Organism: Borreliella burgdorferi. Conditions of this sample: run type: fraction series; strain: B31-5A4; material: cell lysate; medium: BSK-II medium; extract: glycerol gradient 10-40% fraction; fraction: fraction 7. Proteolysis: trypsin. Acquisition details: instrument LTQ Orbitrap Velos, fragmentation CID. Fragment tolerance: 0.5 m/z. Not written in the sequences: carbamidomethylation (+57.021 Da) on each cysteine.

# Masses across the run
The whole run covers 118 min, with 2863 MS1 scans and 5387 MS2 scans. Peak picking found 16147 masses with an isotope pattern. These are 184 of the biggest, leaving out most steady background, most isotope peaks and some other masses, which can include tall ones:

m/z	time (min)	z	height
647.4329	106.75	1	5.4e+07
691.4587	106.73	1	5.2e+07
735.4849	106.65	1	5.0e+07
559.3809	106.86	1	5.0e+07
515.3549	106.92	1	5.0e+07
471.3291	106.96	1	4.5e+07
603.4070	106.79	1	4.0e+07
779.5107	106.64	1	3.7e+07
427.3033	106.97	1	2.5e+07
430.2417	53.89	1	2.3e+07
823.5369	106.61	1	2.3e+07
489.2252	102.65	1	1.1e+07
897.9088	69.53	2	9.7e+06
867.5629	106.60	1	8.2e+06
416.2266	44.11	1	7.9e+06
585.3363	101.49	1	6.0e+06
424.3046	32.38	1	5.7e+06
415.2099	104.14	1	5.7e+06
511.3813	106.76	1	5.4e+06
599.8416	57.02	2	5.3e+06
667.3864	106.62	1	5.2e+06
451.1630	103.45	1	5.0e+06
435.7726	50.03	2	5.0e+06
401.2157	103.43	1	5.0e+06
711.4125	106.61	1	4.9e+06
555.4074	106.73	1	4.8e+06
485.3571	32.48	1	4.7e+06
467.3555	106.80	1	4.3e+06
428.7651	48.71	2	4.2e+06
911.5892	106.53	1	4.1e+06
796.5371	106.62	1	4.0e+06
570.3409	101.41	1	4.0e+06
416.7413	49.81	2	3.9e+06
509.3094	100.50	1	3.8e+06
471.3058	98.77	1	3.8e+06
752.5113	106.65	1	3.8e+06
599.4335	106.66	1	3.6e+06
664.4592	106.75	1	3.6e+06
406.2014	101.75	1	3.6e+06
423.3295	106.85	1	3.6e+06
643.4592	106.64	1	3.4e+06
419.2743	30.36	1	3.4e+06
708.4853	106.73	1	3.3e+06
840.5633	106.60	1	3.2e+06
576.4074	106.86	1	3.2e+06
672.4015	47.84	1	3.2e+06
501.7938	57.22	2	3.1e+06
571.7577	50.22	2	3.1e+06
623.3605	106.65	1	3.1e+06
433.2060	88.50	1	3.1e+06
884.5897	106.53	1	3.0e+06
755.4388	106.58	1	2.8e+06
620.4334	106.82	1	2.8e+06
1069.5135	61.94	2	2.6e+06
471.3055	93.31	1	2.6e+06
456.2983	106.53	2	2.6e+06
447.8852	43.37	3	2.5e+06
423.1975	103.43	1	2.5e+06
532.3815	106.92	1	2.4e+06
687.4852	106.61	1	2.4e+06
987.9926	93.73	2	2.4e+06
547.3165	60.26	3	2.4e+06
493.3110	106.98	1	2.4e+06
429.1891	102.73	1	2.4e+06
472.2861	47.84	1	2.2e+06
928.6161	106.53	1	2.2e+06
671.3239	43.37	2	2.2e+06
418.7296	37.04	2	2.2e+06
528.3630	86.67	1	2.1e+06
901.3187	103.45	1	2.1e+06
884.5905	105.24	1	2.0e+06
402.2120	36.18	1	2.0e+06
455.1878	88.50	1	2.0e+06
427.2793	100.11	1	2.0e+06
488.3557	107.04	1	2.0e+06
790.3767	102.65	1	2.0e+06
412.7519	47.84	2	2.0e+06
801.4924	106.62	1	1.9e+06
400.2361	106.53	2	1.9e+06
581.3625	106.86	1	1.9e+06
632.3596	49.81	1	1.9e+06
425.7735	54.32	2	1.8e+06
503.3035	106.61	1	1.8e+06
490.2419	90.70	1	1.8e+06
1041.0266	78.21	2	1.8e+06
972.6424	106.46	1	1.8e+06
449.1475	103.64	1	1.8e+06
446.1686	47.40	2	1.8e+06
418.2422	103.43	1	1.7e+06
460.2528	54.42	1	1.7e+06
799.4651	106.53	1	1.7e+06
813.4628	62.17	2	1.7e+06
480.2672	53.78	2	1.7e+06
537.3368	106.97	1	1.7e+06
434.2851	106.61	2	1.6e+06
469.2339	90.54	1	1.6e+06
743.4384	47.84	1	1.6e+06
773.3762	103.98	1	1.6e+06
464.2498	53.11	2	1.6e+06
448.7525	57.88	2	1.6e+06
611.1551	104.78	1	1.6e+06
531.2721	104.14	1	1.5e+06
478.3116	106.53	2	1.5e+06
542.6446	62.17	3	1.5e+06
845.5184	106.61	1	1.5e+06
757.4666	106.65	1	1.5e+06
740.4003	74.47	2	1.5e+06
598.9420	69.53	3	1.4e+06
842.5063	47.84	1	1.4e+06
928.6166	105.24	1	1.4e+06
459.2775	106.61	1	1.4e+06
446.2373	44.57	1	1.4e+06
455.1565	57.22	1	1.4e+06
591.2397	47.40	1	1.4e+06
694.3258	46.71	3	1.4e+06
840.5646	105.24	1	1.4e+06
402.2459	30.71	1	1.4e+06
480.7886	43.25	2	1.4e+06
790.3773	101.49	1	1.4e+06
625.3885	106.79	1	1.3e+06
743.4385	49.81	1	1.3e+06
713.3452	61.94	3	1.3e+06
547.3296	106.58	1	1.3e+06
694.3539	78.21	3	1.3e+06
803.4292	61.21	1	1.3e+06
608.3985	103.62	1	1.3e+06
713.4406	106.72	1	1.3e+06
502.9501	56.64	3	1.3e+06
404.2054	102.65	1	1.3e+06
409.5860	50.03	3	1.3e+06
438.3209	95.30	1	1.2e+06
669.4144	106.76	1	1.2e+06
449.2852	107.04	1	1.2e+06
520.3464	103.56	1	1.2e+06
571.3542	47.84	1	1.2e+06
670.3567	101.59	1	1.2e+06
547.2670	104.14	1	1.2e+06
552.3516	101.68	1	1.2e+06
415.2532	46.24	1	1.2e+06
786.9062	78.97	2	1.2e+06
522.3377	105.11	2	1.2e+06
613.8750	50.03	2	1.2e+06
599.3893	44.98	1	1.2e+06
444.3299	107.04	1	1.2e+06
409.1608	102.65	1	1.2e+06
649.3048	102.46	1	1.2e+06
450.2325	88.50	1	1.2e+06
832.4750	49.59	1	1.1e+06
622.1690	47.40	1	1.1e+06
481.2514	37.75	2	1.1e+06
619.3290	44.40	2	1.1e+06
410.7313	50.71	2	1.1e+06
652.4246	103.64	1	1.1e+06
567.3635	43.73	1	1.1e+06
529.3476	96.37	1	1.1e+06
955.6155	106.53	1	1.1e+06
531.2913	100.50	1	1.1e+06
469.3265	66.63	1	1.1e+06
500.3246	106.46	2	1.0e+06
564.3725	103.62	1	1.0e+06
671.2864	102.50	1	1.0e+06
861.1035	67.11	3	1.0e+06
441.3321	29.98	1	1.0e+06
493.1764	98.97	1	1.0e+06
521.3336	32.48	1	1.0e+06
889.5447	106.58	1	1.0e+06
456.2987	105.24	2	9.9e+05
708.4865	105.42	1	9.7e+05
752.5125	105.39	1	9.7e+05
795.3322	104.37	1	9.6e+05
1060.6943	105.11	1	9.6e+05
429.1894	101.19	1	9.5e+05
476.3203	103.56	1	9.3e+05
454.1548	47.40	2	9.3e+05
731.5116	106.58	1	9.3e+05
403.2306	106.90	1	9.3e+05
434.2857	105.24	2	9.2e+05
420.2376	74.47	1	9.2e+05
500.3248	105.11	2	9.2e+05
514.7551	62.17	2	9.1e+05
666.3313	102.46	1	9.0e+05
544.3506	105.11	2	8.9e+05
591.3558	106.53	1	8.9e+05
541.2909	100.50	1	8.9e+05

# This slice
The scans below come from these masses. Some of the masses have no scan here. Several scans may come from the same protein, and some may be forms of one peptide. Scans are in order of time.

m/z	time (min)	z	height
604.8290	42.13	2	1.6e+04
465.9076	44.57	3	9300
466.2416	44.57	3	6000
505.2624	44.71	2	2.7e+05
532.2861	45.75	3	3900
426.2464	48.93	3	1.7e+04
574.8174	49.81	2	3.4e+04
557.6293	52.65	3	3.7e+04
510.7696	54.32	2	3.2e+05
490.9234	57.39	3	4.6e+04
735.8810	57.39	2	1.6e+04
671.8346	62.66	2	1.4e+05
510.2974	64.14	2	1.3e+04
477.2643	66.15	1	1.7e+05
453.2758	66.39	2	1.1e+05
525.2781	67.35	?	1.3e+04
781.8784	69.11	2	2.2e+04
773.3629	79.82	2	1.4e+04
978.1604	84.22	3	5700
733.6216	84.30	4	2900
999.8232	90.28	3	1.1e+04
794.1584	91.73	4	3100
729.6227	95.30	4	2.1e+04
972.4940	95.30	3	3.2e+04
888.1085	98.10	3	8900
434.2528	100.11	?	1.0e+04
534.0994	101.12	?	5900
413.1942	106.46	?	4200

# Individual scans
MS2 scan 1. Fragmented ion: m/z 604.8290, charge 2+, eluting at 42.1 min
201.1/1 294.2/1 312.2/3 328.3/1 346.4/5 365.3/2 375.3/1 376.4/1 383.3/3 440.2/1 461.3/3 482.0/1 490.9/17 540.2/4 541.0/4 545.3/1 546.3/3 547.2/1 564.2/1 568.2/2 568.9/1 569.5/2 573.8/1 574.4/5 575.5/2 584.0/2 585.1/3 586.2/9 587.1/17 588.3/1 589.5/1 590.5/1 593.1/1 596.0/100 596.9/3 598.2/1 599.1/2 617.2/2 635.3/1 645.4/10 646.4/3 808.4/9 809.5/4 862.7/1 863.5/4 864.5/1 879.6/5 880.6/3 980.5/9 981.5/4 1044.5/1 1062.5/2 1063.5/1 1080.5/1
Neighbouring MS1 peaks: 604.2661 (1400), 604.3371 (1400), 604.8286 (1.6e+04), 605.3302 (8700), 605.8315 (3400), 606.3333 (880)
Candidates, best first:
  EVTAYALDKAK 99%
Protein: Probable M18 family aminopeptidase 1 (apeA, P0C925)
Explained peaks:
m/z 596.0: parent-18^2
m/z 490.9: y9^2
m/z 645.4: y6
m/z 808.4: y7
m/z 980.5: y9
m/z 346.4: y3
m/z 879.6: y8
m/z 574.4: y5
m/z 809.5: y7 13C
m/z 863.5: b8
m/z 981.5: y9 13C
m/z 383.3: b4-18
m/z 312.2: b3-18
m/z 546.3: b5-18
m/z 646.4: y6 13C
m/z 880.6: y8 13C
m/z 461.3: y4
m/z 1062.5: b10
m/z 617.2: b6-18
m/z 575.5: y5 13C
m/z 864.5: b8 13C
m/z 1063.5: b10 13C
m/z 547.2: b5-18 13C

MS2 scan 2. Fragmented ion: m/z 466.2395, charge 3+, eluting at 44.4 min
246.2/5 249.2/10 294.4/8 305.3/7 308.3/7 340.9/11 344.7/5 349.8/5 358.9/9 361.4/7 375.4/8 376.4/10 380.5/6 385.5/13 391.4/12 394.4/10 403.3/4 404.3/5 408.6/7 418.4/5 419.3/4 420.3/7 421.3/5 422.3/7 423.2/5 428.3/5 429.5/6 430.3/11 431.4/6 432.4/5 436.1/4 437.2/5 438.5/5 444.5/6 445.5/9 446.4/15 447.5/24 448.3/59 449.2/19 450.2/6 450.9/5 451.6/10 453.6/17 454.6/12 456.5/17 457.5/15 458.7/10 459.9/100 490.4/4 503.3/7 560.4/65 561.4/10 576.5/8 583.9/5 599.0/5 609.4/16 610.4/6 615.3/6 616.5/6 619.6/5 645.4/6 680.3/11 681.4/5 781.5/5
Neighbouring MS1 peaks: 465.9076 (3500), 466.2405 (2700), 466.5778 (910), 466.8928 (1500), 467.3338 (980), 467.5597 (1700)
Candidates, best first: none found

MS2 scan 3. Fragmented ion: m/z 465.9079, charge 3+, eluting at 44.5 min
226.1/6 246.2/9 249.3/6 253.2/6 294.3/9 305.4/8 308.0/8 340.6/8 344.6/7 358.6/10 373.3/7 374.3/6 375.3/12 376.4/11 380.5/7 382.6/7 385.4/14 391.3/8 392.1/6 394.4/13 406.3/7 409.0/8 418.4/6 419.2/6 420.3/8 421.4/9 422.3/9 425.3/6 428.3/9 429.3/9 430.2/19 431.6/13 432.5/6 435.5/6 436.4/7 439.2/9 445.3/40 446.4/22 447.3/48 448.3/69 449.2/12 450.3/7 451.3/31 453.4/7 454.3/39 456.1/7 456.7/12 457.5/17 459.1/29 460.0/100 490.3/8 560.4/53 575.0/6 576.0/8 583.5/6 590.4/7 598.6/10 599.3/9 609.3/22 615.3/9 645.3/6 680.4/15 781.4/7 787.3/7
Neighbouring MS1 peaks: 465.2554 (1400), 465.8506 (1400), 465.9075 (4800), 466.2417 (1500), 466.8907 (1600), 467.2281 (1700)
Candidates, best first:
  TEREVTAYALDK 98%
Protein: Probable M18 family aminopeptidase 1 (apeA, P0C925)
Explained peaks:
m/z 460.0: parent-18^3
m/z 609.3: y5
m/z 680.4: y6
m/z 385.4: b7-18^2
m/z 394.4: b7^2
m/z 375.3: y3
m/z 358.6: b6^2
m/z 615.3: b5
m/z 340.6: y6^2
m/z 391.3: y7^2
m/z 781.4: y7
m/z 787.3: b7
m/z 583.5: y10^2

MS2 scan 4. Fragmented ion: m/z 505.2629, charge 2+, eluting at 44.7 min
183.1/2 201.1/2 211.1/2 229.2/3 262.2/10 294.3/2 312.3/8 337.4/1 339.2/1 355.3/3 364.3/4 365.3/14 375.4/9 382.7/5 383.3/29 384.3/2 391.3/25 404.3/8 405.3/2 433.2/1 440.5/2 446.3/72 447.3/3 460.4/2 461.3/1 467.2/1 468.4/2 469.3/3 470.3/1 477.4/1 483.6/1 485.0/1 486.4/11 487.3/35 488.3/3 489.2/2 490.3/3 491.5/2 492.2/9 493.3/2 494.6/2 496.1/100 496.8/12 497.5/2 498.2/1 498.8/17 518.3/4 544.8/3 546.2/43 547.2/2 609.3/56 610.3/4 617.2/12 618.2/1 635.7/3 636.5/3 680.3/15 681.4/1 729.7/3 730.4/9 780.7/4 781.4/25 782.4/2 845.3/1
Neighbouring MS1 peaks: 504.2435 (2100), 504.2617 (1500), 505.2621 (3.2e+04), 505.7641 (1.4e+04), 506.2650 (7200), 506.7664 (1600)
Relative to scan 1, this peptide measures about 199.13 Da lighter. Shifted by that mass: that scan's y4 to 262.2 (y2 here), y5 to 375.4 (y3 here), y6 to 446.3 (y4 here), y7 to 609.3 (y5 here), y8 to 680.3 (y6 here).
Candidates, best first:
  EVTAYALDK 99%
Protein: Probable M18 family aminopeptidase 1 (apeA, P0C925)
Explained peaks:
m/z 496.1: parent-18^2
m/z 446.3: y4
m/z 609.3: y5
m/z 546.2: b5-18
m/z 383.3: b4-18
m/z 781.4: y7
m/z 391.3: y7^2
m/z 680.3: y6
m/z 617.2: b6-18
m/z 262.2: y2
m/z 375.4: y3
m/z 730.4: b7-18
m/z 312.3: b3-18
m/z 610.3: y5 13C
m/z 229.2: b2
m/z 447.3: y4 13C
m/z 201.1: a2
m/z 211.1: b2-18
m/z 782.4: y7 13C
m/z 547.2: b5-18 13C
m/z 384.3: b4-18 13C
m/z 681.4: y6 13C
m/z 618.2: b6-18 13C

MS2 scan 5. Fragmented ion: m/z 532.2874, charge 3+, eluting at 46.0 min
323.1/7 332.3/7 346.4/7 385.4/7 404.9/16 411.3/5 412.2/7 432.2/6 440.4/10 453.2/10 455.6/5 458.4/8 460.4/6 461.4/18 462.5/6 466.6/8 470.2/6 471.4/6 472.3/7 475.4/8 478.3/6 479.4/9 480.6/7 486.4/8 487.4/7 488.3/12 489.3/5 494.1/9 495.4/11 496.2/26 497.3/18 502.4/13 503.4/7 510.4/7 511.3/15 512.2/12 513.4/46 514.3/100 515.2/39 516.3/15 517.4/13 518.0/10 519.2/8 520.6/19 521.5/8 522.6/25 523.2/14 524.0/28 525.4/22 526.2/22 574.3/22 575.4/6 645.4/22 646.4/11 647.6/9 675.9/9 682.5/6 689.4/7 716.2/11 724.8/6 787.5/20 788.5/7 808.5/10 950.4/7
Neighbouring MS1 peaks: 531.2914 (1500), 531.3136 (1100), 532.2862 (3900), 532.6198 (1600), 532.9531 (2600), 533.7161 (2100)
Against scan 3, this peptide measures about 199.14 Da heavier. Shared peaks include that scan's b7. Moved by the same mass, divided by the ion's charge: that scan's y3 to 574.3 (y5 here), y5 to 808.5 (y7 here), y6^2 to 440.4 (y8^2 here).
Candidates, best first:
  TEREVTAYALDKAK 99%
Protein: Probable M18 family aminopeptidase 1 (apeA, P0C925)
Explained peaks:
m/z 645.4: y6
m/z 574.3: y5
m/z 787.5: b7
m/z 461.4: y4
m/z 404.9: y7^2
m/z 511.3: b9^2
m/z 502.4: b9-18^2
m/z 646.4: y6 13C
m/z 808.5: y7
m/z 440.4: y8^2
m/z 950.4: b8
m/z 788.5: b7 13C
m/z 346.4: y3
m/z 689.4: b12^2
m/z 462.5: y4 13C
m/z 575.4: y5 13C

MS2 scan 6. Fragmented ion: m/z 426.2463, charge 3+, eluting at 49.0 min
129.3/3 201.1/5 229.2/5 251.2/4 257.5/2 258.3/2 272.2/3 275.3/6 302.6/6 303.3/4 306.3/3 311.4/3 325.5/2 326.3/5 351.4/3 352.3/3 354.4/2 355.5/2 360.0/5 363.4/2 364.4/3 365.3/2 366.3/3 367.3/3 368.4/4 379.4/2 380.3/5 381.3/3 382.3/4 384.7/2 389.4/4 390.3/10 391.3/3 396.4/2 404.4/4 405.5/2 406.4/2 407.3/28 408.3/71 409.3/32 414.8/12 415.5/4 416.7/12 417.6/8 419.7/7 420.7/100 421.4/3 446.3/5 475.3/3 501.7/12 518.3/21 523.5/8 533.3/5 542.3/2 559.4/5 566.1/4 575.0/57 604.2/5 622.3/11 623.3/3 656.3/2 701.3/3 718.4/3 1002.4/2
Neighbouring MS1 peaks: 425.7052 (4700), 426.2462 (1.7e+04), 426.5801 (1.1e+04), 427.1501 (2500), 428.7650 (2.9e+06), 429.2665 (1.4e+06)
Candidates, best first:
  KLGFINAEEKK 99%
Protein: Probable M18 family aminopeptidase 1 (apeA, P0C925)
Explained peaks:
m/z 575.0: y10^2
m/z 407.3: y7-18^2
m/z 518.3: y9^2
m/z 501.7: b9^2
m/z 416.7: y7^2
m/z 275.3: y2
m/z 559.4: b5
m/z 604.2: y5
m/z 533.3: y4
m/z 446.3: b4
m/z 404.4: y3
m/z 718.4: y6
m/z 1002.4: b9

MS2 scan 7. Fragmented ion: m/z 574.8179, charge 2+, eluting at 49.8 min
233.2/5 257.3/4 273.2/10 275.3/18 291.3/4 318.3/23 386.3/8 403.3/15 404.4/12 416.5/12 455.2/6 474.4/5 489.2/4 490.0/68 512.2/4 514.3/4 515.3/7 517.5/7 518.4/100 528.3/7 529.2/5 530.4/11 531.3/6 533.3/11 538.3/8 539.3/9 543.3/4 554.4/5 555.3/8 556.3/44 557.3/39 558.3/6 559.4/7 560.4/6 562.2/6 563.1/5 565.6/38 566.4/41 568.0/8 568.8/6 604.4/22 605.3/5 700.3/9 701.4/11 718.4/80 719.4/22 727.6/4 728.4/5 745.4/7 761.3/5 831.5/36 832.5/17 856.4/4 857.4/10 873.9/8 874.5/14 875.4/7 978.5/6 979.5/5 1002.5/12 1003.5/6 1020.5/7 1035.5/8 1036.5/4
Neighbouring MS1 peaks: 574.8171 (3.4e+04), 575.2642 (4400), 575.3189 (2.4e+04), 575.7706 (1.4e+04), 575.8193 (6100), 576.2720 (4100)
Compared with scan 6, this peptide measures about 128.10 Da lighter. Shared peaks include that scan's y2, y4, y5, y6, y7^2 and y9^2. Moved by the same mass: that scan's b4 to 318.3 (b3 here), b9 to 874.5 (b8 here).
Candidates, best first:
  LGFINAEEKK 99%
Protein: Probable M18 family aminopeptidase 1 (apeA, P0C925)
Explained peaks:
m/z 518.4: y9^2
m/z 718.4: y6
m/z 490.0: y8^2
m/z 565.6: parent-18^2
m/z 831.5: y7
m/z 318.3: b3
m/z 604.4: y5
m/z 719.4: y6 13C
m/z 275.3: y2
m/z 832.5: y7 13C
m/z 403.3: a4
m/z 874.5: b8
m/z 1002.5: b9
m/z 416.5: y7^2
m/z 701.4: y6-17
m/z 533.3: y4
m/z 857.4: b8-17
m/z 700.3: y6-18
m/z 386.3: y3-18
m/z 1035.5: y9
m/z 875.4: b8 13C
m/z 528.3: b5-17
m/z 745.4: b7
m/z 515.3: y4-18
m/z 978.5: y8
m/z 1003.5: b9 13C
m/z 605.3: y5 13C
m/z 728.4: b7-17
m/z 727.6: b7-18
m/z 1036.5: y9 13C
m/z 856.4: b8-18

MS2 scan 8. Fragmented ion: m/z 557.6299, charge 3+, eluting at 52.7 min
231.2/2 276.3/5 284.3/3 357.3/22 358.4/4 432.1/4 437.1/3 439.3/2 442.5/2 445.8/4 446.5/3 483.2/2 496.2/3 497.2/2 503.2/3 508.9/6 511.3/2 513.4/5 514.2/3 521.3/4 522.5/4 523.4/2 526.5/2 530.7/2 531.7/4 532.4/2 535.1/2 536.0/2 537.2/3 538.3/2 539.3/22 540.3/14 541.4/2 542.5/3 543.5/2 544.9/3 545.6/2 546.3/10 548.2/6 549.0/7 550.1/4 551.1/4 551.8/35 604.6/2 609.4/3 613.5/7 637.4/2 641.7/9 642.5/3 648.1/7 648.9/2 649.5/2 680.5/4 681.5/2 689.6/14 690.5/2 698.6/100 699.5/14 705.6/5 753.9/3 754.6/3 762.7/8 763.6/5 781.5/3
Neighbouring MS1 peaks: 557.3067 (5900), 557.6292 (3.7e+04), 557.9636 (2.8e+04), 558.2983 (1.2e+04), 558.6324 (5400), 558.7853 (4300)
Relative to scan 3, the neutral mass is about 275.17 Da heavier. Recurring here: that scan's y5, y6 and y7.
Candidates, best first:
  FKTEREVTAYALDK 99%
Protein: Probable M18 family aminopeptidase 1 (apeA, P0C925)
Explained peaks:
m/z 698.6: y12^2
m/z 551.8: parent-18^3
m/z 357.3: y3-18
m/z 689.6: y12-18^2
m/z 762.7: y13^2
m/z 276.3: b2
m/z 680.5: y6
m/z 781.5: y7
m/z 609.4: y5
m/z 681.5: y6 13C

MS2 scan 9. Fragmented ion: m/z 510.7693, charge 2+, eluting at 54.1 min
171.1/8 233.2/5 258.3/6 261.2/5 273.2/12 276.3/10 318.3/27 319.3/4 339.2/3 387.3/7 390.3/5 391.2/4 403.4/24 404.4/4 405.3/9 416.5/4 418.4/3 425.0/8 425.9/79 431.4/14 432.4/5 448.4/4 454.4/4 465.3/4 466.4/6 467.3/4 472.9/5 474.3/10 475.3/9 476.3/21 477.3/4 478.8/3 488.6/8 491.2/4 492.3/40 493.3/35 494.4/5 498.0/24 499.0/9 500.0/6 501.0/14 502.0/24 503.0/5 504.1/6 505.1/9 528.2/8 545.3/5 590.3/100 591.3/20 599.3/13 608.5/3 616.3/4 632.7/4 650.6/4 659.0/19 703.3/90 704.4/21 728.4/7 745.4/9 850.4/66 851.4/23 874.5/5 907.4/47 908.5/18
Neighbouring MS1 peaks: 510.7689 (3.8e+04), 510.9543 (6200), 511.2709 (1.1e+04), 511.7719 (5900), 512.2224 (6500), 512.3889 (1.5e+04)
Compared with scan 7, this peptide measures about 128.10 Da lighter. The peaks in common include that scan's b3, b7 and b8. Moved by the same mass: scan 7's y4 to 405.3 (y3 here), y5 to 476.3 (y4 here), y6 to 590.3 (y5 here), y7 to 703.3 (y6 here), y8 to 850.4 (y7 here).
Candidates, best first:
  LGFINAEEK 99%
Protein: Probable M18 family aminopeptidase 1 (apeA, P0C925)
Explained peaks:
m/z 590.3: y5
m/z 703.3: y6
m/z 425.9: y7^2
m/z 850.4: y7
m/z 907.4: y8
m/z 318.3: b3
m/z 502.0: parent-18^2
m/z 851.4: y7 13C
m/z 704.4: y6 13C
m/z 476.3: y4
m/z 591.3: y5 13C
m/z 908.5: y8 13C
m/z 431.4: b4
m/z 599.3: b6-17
m/z 276.3: y2
m/z 745.4: b7
m/z 405.3: y3
m/z 528.2: b5-17
m/z 171.1: b2
m/z 728.4: b7-17
m/z 258.3: y2-18
m/z 874.5: b8
m/z 545.3: b5
m/z 432.4: b4 13C
m/z 616.3: b6
m/z 454.4: y8^2
m/z 477.3: y4 13C

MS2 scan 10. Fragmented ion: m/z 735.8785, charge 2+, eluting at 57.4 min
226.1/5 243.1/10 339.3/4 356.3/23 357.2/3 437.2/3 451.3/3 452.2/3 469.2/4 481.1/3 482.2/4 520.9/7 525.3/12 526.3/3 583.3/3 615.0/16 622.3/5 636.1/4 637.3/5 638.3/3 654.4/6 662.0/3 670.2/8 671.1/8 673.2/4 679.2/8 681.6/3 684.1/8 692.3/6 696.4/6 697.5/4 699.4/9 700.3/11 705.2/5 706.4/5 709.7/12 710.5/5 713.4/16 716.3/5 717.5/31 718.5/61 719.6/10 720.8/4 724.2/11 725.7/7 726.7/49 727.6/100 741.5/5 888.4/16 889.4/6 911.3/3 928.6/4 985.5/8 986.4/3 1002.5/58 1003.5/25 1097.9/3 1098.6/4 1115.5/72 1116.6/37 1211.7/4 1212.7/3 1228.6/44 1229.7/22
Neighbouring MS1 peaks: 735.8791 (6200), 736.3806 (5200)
Candidates, best first:
  NQILNFSESYKK 90%
Protein: Probable M18 family aminopeptidase 1 (apeA, P0C925)
Explained peaks:
m/z 1115.5: y9
m/z 1002.5: y8
m/z 726.7: parent-18^2
m/z 1228.6: y10
m/z 1116.6: y9 13C
m/z 1003.5: y8 13C
m/z 356.3: b3
m/z 1229.7: y10 13C
m/z 615.0: y10^2
m/z 888.4: y7
m/z 713.4: b6-17
m/z 525.3: y4
m/z 724.2: y6-17
m/z 243.1: b2
m/z 679.2: y11^2
m/z 985.5: y8-17
m/z 654.4: y5
m/z 889.4: y7 13C
m/z 226.1: b2-17
m/z 741.5: y6
m/z 637.3: y5-17
m/z 1211.7: y10-17
m/z 1098.6: y9-17
m/z 469.2: b4
m/z 1212.7: y10-17 13C
m/z 986.4: y8-17 13C
m/z 452.2: b4-17
m/z 451.3: b4-18
m/z 526.3: y4 13C
m/z 583.3: b5
m/z 357.2: b3 13C

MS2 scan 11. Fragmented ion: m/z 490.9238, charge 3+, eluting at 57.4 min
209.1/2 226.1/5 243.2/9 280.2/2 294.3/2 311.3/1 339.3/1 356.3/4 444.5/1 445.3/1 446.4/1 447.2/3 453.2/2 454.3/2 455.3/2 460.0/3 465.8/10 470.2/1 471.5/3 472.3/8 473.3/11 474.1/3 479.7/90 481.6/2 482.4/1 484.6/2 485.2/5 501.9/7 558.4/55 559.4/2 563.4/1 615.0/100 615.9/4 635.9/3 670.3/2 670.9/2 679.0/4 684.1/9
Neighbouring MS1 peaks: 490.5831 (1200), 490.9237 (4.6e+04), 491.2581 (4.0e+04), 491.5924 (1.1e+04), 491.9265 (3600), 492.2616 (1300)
Same neutral mass as scan 10, in a different charge state and at about the same time. Recurring here: that scan's b2, b3, y10^2 and y11^2.
Candidates, best first:
  NQILNFSESYKK 90%
Protein: Probable M18 family aminopeptidase 1 (apeA, P0C925)
Explained peaks:
m/z 615.0: y10^2
m/z 558.4: y9^2
m/z 243.2: b2
m/z 501.9: y8^2
m/z 226.1: b2-17
m/z 485.2: parent-18^3
m/z 356.3: b3
m/z 679.0: y11^2

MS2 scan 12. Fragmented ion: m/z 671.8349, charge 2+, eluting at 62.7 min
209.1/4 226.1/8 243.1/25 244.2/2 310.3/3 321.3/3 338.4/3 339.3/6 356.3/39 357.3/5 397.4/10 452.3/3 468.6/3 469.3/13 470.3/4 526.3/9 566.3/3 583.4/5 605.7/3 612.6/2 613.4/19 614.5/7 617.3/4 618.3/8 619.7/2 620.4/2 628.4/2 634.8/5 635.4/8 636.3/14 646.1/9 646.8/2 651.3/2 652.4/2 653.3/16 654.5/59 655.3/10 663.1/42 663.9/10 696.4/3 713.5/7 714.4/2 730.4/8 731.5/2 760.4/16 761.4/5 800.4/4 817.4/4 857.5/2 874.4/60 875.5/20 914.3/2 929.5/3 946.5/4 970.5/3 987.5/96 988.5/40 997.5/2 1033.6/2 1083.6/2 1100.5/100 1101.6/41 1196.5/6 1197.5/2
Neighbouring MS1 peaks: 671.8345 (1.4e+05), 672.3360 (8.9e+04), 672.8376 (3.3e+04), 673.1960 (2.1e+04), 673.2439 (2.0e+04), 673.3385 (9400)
Relative to scan 10, the neutral mass is about 128.09 Da lighter. Recurring here: scan 10's b2, b3, b4 and b5. Shifted by that mass: scan 10's y4 to 397.4 (y3 here), y5 to 526.3 (y4 here), y6 to 613.4 (y5 here), y7 to 760.4 (y6 here), y8 to 874.4 (y7 here).
Candidates, best first:
  NQILNFSESYK 99%
Protein: Probable M18 family aminopeptidase 1 (apeA, P0C925)
Explained peaks:
m/z 1100.5: y9
m/z 987.5: y8
m/z 874.4: y7
m/z 663.1: parent-18^2
m/z 1101.6: y9 13C
m/z 988.5: y8 13C
m/z 356.3: b3
m/z 243.1: b2
m/z 875.5: y7 13C
m/z 613.4: y5
m/z 760.4: y6
m/z 469.3: b4
m/z 397.4: y3
m/z 526.3: y4
m/z 226.1: b2-17
m/z 730.4: b6
m/z 614.5: y5 13C
m/z 713.5: b6-17
m/z 339.3: b3-17
m/z 1196.5: b10
m/z 761.4: y6 13C
m/z 583.4: b5
m/z 357.3: b3 13C
m/z 800.4: b7-17
m/z 946.5: b8
m/z 470.3: b4 13C
m/z 817.4: b7
m/z 929.5: b8-17
m/z 338.4: b3-18
m/z 566.3: b5-17
m/z 452.3: b4-17
m/z 310.3: y2
m/z 970.5: y8-17
m/z 1033.6: b9
m/z 1197.5: b10 13C
m/z 1083.6: y9-17
m/z 731.5: b6 13C
m/z 714.4: b6-17 13C
m/z 857.5: y7-17

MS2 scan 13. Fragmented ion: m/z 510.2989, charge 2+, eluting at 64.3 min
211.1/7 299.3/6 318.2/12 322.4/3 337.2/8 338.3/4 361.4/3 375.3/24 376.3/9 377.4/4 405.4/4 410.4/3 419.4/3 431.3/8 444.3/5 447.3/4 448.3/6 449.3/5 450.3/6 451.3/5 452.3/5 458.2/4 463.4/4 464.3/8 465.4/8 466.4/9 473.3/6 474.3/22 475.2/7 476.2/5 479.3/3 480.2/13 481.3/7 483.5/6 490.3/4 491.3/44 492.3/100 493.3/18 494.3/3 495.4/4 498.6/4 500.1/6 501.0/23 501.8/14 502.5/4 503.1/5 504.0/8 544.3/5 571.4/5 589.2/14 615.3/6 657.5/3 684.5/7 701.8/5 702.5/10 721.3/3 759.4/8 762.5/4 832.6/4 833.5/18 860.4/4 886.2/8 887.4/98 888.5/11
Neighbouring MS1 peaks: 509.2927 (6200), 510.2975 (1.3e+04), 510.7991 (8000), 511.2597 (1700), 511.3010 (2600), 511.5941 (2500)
Candidates, best first:
  SVAFAIIGKN 99%
Protein: Probable M18 family aminopeptidase 1 (apeA, P0C925)
Explained peaks:
m/z 887.4: b9
m/z 833.5: y8
m/z 318.2: y3
m/z 888.5: b9 13C
m/z 702.5: b7
m/z 431.3: y4
m/z 759.4: b8
m/z 684.5: b7-18
m/z 615.3: y6
m/z 448.3: a5
m/z 571.4: b6-18
m/z 544.3: y5
m/z 762.5: y7
m/z 405.4: b4
m/z 458.2: b5-18

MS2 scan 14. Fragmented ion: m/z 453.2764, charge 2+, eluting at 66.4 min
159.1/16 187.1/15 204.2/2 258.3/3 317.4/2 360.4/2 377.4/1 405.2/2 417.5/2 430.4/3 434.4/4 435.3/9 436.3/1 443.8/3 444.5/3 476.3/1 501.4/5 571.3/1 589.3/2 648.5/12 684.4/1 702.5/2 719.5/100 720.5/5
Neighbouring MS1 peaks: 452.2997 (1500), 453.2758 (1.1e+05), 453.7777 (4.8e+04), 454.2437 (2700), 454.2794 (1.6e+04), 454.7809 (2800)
Compared with scan 13, this peptide measures about 114.04 Da lighter. Shared peaks include that scan's b4. Shifted by that mass: scan 13's y3 to 204.2 (y2 here), y5 to 430.4 (y4 here), y6 to 501.4 (y5 here), y7 to 648.5 (y6 here), y8 to 719.5 (y7 here).
Candidates, best first:
  SVAFAIIGK 99%
Protein: Probable M18 family aminopeptidase 1 (apeA, P0C925)
Explained peaks:
m/z 719.5: y7
m/z 159.1: a2
m/z 187.1: b2
m/z 648.5: y6
m/z 501.4: y5
m/z 720.5: y7 13C
m/z 258.3: b3
m/z 430.4: y4
m/z 444.5: parent-18^2
m/z 405.2: b4
m/z 204.2: y2
m/z 684.4: b7-18
m/z 476.3: b5

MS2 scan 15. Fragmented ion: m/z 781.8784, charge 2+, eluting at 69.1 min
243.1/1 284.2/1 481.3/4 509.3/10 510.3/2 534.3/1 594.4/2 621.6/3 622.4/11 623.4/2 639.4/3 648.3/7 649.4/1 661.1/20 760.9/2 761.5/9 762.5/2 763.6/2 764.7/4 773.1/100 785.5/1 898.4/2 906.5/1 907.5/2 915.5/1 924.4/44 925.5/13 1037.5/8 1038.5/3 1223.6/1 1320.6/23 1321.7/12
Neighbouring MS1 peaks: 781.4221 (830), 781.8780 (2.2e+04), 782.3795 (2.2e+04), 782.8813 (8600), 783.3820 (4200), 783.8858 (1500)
Candidates, best first:
  QNPWIYLNEEEK 99%
Protein: Probable M18 family aminopeptidase 1 (apeA, P0C925)
Explained peaks:
m/z 773.1: parent-18^2
m/z 924.4: y7
m/z 1320.6: y10
m/z 661.1: y10^2
m/z 925.5: y7 13C
m/z 1321.7: y10 13C
m/z 622.4: b5-17
m/z 509.3: b4-17
m/z 761.5: y6
m/z 1037.5: y8
m/z 648.3: y5
m/z 621.6: b5-18
m/z 1038.5: y8 13C
m/z 639.4: b5
m/z 762.5: y6 13C
m/z 898.4: b7-17
m/z 623.4: b5-17 13C
m/z 510.3: b4-17 13C
m/z 243.1: b2
m/z 649.4: y5 13C
m/z 534.3: y4
m/z 906.5: y7-18
m/z 915.5: b7

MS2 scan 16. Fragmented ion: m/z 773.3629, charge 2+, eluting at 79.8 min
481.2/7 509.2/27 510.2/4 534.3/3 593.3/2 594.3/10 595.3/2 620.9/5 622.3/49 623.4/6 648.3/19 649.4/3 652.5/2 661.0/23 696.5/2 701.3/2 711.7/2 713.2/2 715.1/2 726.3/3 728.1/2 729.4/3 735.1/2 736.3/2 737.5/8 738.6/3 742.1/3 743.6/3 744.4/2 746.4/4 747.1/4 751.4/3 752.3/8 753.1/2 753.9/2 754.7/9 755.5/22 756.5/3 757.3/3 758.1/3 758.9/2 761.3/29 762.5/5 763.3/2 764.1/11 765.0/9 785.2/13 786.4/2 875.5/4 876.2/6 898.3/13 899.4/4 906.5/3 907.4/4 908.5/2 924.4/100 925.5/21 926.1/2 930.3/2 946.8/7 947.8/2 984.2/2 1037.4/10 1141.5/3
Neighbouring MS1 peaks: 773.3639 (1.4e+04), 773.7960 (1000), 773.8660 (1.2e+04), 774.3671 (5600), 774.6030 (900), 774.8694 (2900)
Against scan 15, this peptide measures about 17.03 Da lighter. Recurring here: that scan's y4, y5, y6, y7, y8 and y10^2. Shifted by that mass: that scan's b5 to 622.3, b7 to 898.3.
Candidates, best first:
  [-17.0265]-QNPWIYLNEEEK 99%
Protein: Probable M18 family aminopeptidase 1 (apeA, P0C925)
Explained peaks:
m/z 924.4: y7
m/z 622.3: b5
m/z 761.3: y6
m/z 509.2: b4
m/z 661.0: y10^2
m/z 925.5: y7 13C
m/z 648.3: y5
m/z 898.3: b7
m/z 785.2: b6
m/z 764.1: parent-18^2
m/z 594.3: a5
m/z 1037.4: y8
m/z 481.2: a4
m/z 623.4: b5 13C
m/z 762.5: y6 13C
m/z 907.4: y7-17
m/z 899.4: b7 13C
m/z 510.2: b4 13C
m/z 1141.5: b9
m/z 534.3: y4
m/z 649.4: y5 13C
m/z 786.4: b6 13C
m/z 908.5: y7-17 13C

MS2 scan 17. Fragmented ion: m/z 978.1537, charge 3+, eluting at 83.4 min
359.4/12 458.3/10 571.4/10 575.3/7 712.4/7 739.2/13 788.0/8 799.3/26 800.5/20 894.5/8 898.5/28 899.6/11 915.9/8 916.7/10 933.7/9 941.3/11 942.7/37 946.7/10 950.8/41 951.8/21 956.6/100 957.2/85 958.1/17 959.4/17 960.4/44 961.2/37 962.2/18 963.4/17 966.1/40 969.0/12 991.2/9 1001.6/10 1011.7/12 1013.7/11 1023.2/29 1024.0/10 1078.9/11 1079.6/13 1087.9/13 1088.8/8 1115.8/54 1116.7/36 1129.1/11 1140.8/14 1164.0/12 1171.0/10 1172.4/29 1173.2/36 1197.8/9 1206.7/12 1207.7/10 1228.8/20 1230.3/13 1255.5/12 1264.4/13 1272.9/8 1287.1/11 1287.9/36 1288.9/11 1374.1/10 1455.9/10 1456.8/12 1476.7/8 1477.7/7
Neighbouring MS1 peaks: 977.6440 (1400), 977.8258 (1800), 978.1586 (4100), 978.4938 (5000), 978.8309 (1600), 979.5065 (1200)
Candidates, best first:
  SVAFAIIGKN[+0.9840]PIEDGM[+15.9949]NFIVSHTDSPR 45%
  SVAFAIIGKNPIEDGM[+15.9949]N[+0.9840]FIVSHTDSPR 30%
  SVAFAIIGKNPIEDGM[+15.9949]NFIVSHTDSPR at M+1 10%
Protein: Probable M18 family aminopeptidase 1 (apeA, P0C925)
Explained peaks, taking the likeliest candidate:
m/z 1115.8: y20^2
m/z 966.1: y17^2
m/z 1287.9: b24^2
m/z 898.5: y8
m/z 799.3: y7
m/z 1087.9: y19^2
m/z 1230.3: b23^2
m/z 739.2: y13^2
m/z 359.4: y3
m/z 1011.7: y9
m/z 1456.8: b14
m/z 899.6: y8 13C
m/z 458.3: b5-18
m/z 1374.1: y25^2
m/z 571.4: b6-18
m/z 1476.7: y13
m/z 575.3: y5
m/z 712.4: y6
m/z 1477.7: y13 13C

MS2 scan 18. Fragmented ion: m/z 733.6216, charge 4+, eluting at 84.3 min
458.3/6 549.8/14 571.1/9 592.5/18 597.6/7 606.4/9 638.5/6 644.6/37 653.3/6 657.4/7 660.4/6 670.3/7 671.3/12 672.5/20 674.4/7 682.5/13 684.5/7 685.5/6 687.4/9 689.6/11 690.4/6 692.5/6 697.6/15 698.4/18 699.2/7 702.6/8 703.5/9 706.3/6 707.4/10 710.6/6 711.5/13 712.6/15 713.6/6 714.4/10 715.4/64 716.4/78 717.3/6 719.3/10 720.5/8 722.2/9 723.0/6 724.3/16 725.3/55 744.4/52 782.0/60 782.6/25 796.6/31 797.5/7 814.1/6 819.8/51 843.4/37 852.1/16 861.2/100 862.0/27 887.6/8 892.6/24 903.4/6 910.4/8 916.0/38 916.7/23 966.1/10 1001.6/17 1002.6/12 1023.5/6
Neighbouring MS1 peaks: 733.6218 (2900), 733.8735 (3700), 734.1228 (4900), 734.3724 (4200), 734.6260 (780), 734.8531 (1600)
Candidates, best first:
  SVAFAIIGKNPIEDGM[+15.9949]NFIVSHTDSPR 98%
Protein: Probable M18 family aminopeptidase 1 (apeA, P0C925)
Explained peaks:
m/z 861.2: y15^2
m/z 782.0: y21^3
m/z 725.3: y19^3
m/z 744.4: y20^3
m/z 819.8: y22^3
m/z 916.0: y25^3
m/z 843.4: y23^3
m/z 644.6: y17^3
m/z 796.6: y14^2
m/z 1001.6: b10
m/z 549.8: b11^2
m/z 682.5: y18^3
m/z 671.3: b13^2
m/z 1002.6: b10 13C
m/z 966.1: y17^2
m/z 702.6: b7
m/z 684.5: b7-18
m/z 458.3: b5-18

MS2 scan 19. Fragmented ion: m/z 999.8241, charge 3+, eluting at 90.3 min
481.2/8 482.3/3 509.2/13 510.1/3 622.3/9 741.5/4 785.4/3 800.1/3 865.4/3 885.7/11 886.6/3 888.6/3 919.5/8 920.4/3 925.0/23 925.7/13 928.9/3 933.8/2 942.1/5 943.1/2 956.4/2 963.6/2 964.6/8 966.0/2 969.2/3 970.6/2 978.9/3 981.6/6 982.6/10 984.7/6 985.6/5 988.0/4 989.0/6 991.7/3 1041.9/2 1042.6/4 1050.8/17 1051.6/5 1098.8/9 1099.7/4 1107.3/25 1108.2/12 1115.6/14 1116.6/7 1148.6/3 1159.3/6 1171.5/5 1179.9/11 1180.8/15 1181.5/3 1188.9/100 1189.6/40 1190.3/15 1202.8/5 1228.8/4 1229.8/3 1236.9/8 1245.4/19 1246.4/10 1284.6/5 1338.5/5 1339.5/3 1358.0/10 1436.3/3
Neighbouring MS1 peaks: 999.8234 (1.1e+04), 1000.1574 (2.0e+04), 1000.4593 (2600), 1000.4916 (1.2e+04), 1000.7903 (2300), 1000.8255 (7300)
Against scan 16, the neutral mass is about 1451.74 Da heavier. Recurring here: scan 16's b4, b5 and b6.
Candidates, best first:
  [-17.0265]-QNPWIYLNEEEKNQILNFSESYKK 99%
Protein: Probable M18 family aminopeptidase 1 (apeA, P0C925)
Explained peaks:
m/z 1188.9: y19^2
m/z 1107.3: y18^2
m/z 925.0: y22^3
m/z 1245.4: y20^2
m/z 1050.8: y17^2
m/z 1115.6: y9
m/z 509.2: b4
m/z 885.7: b14^2
m/z 1179.9: y19-18^2 or y19-17^2
m/z 622.3: b5
m/z 1116.6: y9 13C
m/z 942.1: b15^2
m/z 741.5: y6
m/z 800.1: y13^2
m/z 888.6: y7
m/z 510.1: b4 13C
m/z 928.9: y15^2
m/z 785.4: b6

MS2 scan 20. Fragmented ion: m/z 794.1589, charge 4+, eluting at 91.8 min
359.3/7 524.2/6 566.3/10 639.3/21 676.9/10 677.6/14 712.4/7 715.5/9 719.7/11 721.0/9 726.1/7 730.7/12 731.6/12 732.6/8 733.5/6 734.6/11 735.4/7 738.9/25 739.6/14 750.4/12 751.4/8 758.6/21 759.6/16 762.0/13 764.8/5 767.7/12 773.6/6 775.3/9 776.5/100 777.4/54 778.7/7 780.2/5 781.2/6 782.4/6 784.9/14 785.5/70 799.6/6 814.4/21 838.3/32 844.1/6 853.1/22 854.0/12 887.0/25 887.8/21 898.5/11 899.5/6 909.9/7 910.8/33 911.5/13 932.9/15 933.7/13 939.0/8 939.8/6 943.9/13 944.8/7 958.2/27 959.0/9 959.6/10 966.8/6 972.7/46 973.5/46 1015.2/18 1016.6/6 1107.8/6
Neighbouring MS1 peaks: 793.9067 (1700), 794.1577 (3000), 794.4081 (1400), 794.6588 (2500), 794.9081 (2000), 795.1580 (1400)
Candidates, best first:
  EKSVAFAIIGKNPIEDGMNFIVSHTDSPR at M+1 85%
  EKSVAFAIIGKN[+0.9840]PIEDGMNFIVSHTDSPR 10%
Protein: Probable M18 family aminopeptidase 1 (apeA, P0C925)
Explained peaks, taking the likeliest candidate:
m/z 776.5: y21^3
m/z 972.7: y27^3
m/z 910.8: y25^3
m/z 958.2: y17^2
m/z 887.0: y24^3
m/z 738.9: y20^3
m/z 853.1: y15^2
m/z 814.4: y22^3
m/z 1015.2: y18^2
m/z 898.5: y8
m/z 959.6: b9
m/z 939.0: b26^3
m/z 359.3: y3
m/z 712.4: y6
m/z 1016.6: b10
m/z 1107.8: y20^2
m/z 899.5: y8 13C
m/z 782.4: y7-17

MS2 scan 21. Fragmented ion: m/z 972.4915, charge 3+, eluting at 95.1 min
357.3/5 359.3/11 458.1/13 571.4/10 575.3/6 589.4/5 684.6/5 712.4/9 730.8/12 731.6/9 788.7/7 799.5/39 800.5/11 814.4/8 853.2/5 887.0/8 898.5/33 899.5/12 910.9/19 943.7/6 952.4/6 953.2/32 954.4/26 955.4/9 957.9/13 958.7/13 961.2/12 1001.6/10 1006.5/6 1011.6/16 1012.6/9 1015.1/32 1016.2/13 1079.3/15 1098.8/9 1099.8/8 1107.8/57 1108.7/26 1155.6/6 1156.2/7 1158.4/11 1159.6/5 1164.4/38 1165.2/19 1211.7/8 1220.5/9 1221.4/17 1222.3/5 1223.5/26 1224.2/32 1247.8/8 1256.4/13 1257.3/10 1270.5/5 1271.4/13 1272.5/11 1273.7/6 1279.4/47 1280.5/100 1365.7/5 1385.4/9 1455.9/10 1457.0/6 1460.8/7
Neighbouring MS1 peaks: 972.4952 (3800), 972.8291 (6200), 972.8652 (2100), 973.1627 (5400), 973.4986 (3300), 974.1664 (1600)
Relative to scan 18, the neutral mass is about 16.00 Da lighter. Shared peaks include that scan's b10. Moved by the same mass, divided by the ion's charge: that scan's y14^2 to 788.7, y17^2 to 957.9, y25^3 to 910.9.
Candidates, best first:
  SVAFAIIGKNPIEDGMNFIVSHTDSPR 99%
Protein: Probable M18 family aminopeptidase 1 (apeA, P0C925)
Explained peaks:
m/z 1107.8: y20^2
m/z 1279.4: b24^2
m/z 799.5: y7
m/z 1164.4: y21^2
m/z 898.5: y8
m/z 953.2: b18^2
m/z 1015.1: y18^2
m/z 910.9: y25^3
m/z 1011.6: y9
m/z 1079.3: y19^2
m/z 957.9: y17^2
m/z 1256.4: y23^2
m/z 899.5: y8 13C
m/z 730.8: y13^2
m/z 359.3: y3
m/z 800.5: y7 13C
m/z 1001.6: b10
m/z 571.4: b6-18
m/z 1455.9: b14
m/z 1098.8: b11 or y20-18^2
m/z 1220.5: y22^2
m/z 1012.6: y9 13C
m/z 712.4: y6
m/z 887.0: y24^3
m/z 1211.7: b12
m/z 788.7: y14^2
m/z 1460.8: y13
m/z 1457.0: b14 13C
m/z 575.3: y5
m/z 943.7: y26^3
m/z 684.6: b7-18
m/z 589.4: b6

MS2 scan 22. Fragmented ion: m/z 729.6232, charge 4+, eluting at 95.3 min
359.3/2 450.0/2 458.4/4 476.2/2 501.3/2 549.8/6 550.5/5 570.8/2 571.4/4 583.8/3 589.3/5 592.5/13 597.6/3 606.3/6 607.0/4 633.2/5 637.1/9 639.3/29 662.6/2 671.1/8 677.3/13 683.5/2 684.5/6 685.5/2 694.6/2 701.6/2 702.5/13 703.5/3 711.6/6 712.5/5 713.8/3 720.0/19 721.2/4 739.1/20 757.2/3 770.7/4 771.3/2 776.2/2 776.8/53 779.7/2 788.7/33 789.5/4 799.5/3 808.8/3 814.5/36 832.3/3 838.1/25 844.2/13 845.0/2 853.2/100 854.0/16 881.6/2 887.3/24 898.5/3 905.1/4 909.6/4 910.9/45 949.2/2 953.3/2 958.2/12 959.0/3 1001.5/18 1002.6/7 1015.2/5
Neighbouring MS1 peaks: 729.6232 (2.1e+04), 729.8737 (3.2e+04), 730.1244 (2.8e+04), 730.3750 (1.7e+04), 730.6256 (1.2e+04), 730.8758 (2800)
The same neutral mass as scan 21, at another charge and at about the same time. Recurring here: that scan's b6, b10, y7, y8, y14^2, y17^2, y18^2 and y25^3.
Candidates, best first:
  SVAFAIIGKNPIEDGMNFIVSHTDSPR 99%
Protein: Probable M18 family aminopeptidase 1 (apeA, P0C925)
Explained peaks:
m/z 853.2: y15^2 or b24^3
m/z 776.8: y21^3
m/z 910.9: y25^3
m/z 788.7: y14^2
m/z 639.3: y17^3
m/z 838.1: y23^3
m/z 887.3: b9 or y24^3
m/z 739.1: y20^3
m/z 1001.5: b10
m/z 702.5: b7 or y12^2
m/z 677.3: y18^3
m/z 958.2: y17^2
m/z 637.1: y11^2
m/z 671.1: b13^2
m/z 1002.6: b10 13C
m/z 1015.2: y18^2
m/z 589.3: b6
m/z 909.6: y16^2
m/z 799.5: y7
m/z 898.5: y8
m/z 476.2: b5

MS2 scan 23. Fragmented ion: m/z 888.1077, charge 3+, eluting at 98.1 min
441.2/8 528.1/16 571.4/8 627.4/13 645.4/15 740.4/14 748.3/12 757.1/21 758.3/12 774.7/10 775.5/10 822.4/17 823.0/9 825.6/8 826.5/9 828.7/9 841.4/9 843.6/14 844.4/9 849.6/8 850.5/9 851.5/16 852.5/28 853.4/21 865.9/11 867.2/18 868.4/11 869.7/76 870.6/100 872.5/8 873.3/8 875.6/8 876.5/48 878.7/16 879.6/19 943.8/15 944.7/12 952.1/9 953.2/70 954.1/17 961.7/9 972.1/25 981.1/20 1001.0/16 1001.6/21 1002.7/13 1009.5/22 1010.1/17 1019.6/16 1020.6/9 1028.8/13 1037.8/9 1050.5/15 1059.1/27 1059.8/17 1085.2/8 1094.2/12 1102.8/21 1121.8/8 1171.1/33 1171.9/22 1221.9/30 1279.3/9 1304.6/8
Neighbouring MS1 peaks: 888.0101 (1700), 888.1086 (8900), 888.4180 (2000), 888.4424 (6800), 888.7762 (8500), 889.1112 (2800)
Compared with scan 21, this peptide measures about 253.15 Da lighter. The peaks in common include that scan's b10 and b18^2. Moved by the same mass, divided by the ion's charge: that scan's y8 to 645.4 (y6 here), y9 to 758.3 (y7 here), y20^2 to 981.1 (y18^2 here), y21^2 to 1037.8 (y19^2 here).
Candidates, best first:
  SVAFAIIGKNPIEDGMNFIVSHTDS 99%
Protein: Probable M18 family aminopeptidase 1 (apeA, P0C925)
Explained peaks:
m/z 870.6: b17-18^2 or b9-17
m/z 869.7: b9-18
m/z 953.2: b18^2
m/z 1171.1: b22^2
m/z 1221.9: b23^2
m/z 1059.1: b20^2
m/z 1009.5: b19^2
m/z 1102.8: b21^2
m/z 1001.6: b10
m/z 757.1: b15^2
m/z 981.1: y18^2
m/z 879.6: b17^2 or y16-18^2
m/z 822.4: b16^2 or y15-18^2
m/z 1019.6: y9
m/z 645.4: y6
m/z 740.4: y7-18
m/z 1002.7: b10 13C
m/z 758.3: y7
m/z 1279.3: b24^2 or y24-18^2
m/z 1037.8: y19^2
m/z 1020.6: y9 13C
m/z 441.2: y4-18
m/z 1304.6: y12-18

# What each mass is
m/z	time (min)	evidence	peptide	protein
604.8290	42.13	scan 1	EVTAYALDKAK	apeA
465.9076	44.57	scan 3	TEREVTAYALDK	apeA
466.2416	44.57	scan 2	not assigned	-
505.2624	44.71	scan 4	EVTAYALDK	apeA
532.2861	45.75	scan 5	TEREVTAYALDKAK	apeA
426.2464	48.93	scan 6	KLGFINAEEKK	apeA
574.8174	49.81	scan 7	LGFINAEEKK	apeA
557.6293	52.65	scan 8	FKTEREVTAYALDK	apeA
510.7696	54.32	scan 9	LGFINAEEK	apeA
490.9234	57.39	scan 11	NQILNFSESYKK	apeA
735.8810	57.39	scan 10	NQILNFSESYKK	apeA
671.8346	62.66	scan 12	NQILNFSESYK	apeA
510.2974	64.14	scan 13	SVAFAIIGKN	apeA
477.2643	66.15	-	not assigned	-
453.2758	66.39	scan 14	SVAFAIIGK	apeA
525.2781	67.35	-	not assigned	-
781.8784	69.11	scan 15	QNPWIYLNEEEK	apeA
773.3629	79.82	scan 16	[-17.0265]-QNPWIYLNEEEK	apeA
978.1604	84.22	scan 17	SVAFAIIGKN[+0.9840]PIEDGM[+15.9949]NFIVSHTDSPR (modification uncertain)	apeA
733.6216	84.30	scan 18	SVAFAIIGKNPIEDGM[+15.9949]NFIVSHTDSPR	apeA
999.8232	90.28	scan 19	[-17.0265]-QNPWIYLNEEEKNQILNFSESYKK	apeA
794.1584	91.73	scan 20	EKSVAFAIIGKNPIEDGMNFIVSHTDSPR at M+1	apeA
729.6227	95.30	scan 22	SVAFAIIGKNPIEDGMNFIVSHTDSPR	apeA
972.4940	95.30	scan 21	SVAFAIIGKNPIEDGMNFIVSHTDSPR	apeA
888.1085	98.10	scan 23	SVAFAIIGKNPIEDGMNFIVSHTDS	apeA
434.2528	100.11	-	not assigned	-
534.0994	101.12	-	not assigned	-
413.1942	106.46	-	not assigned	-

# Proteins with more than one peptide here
- Scans 1, 3, 4, 5, 6, 7, 8, 9, 10, 11, 12, 13, 14, 15, 16, 17, 18, 19, 20, 21, 22 and 23: 17 peptides of Probable M18 family aminopeptidase 1 (apeA, P0C925). These scans cover residues 4-27, 32-58 and 72-100 of its 458 residues.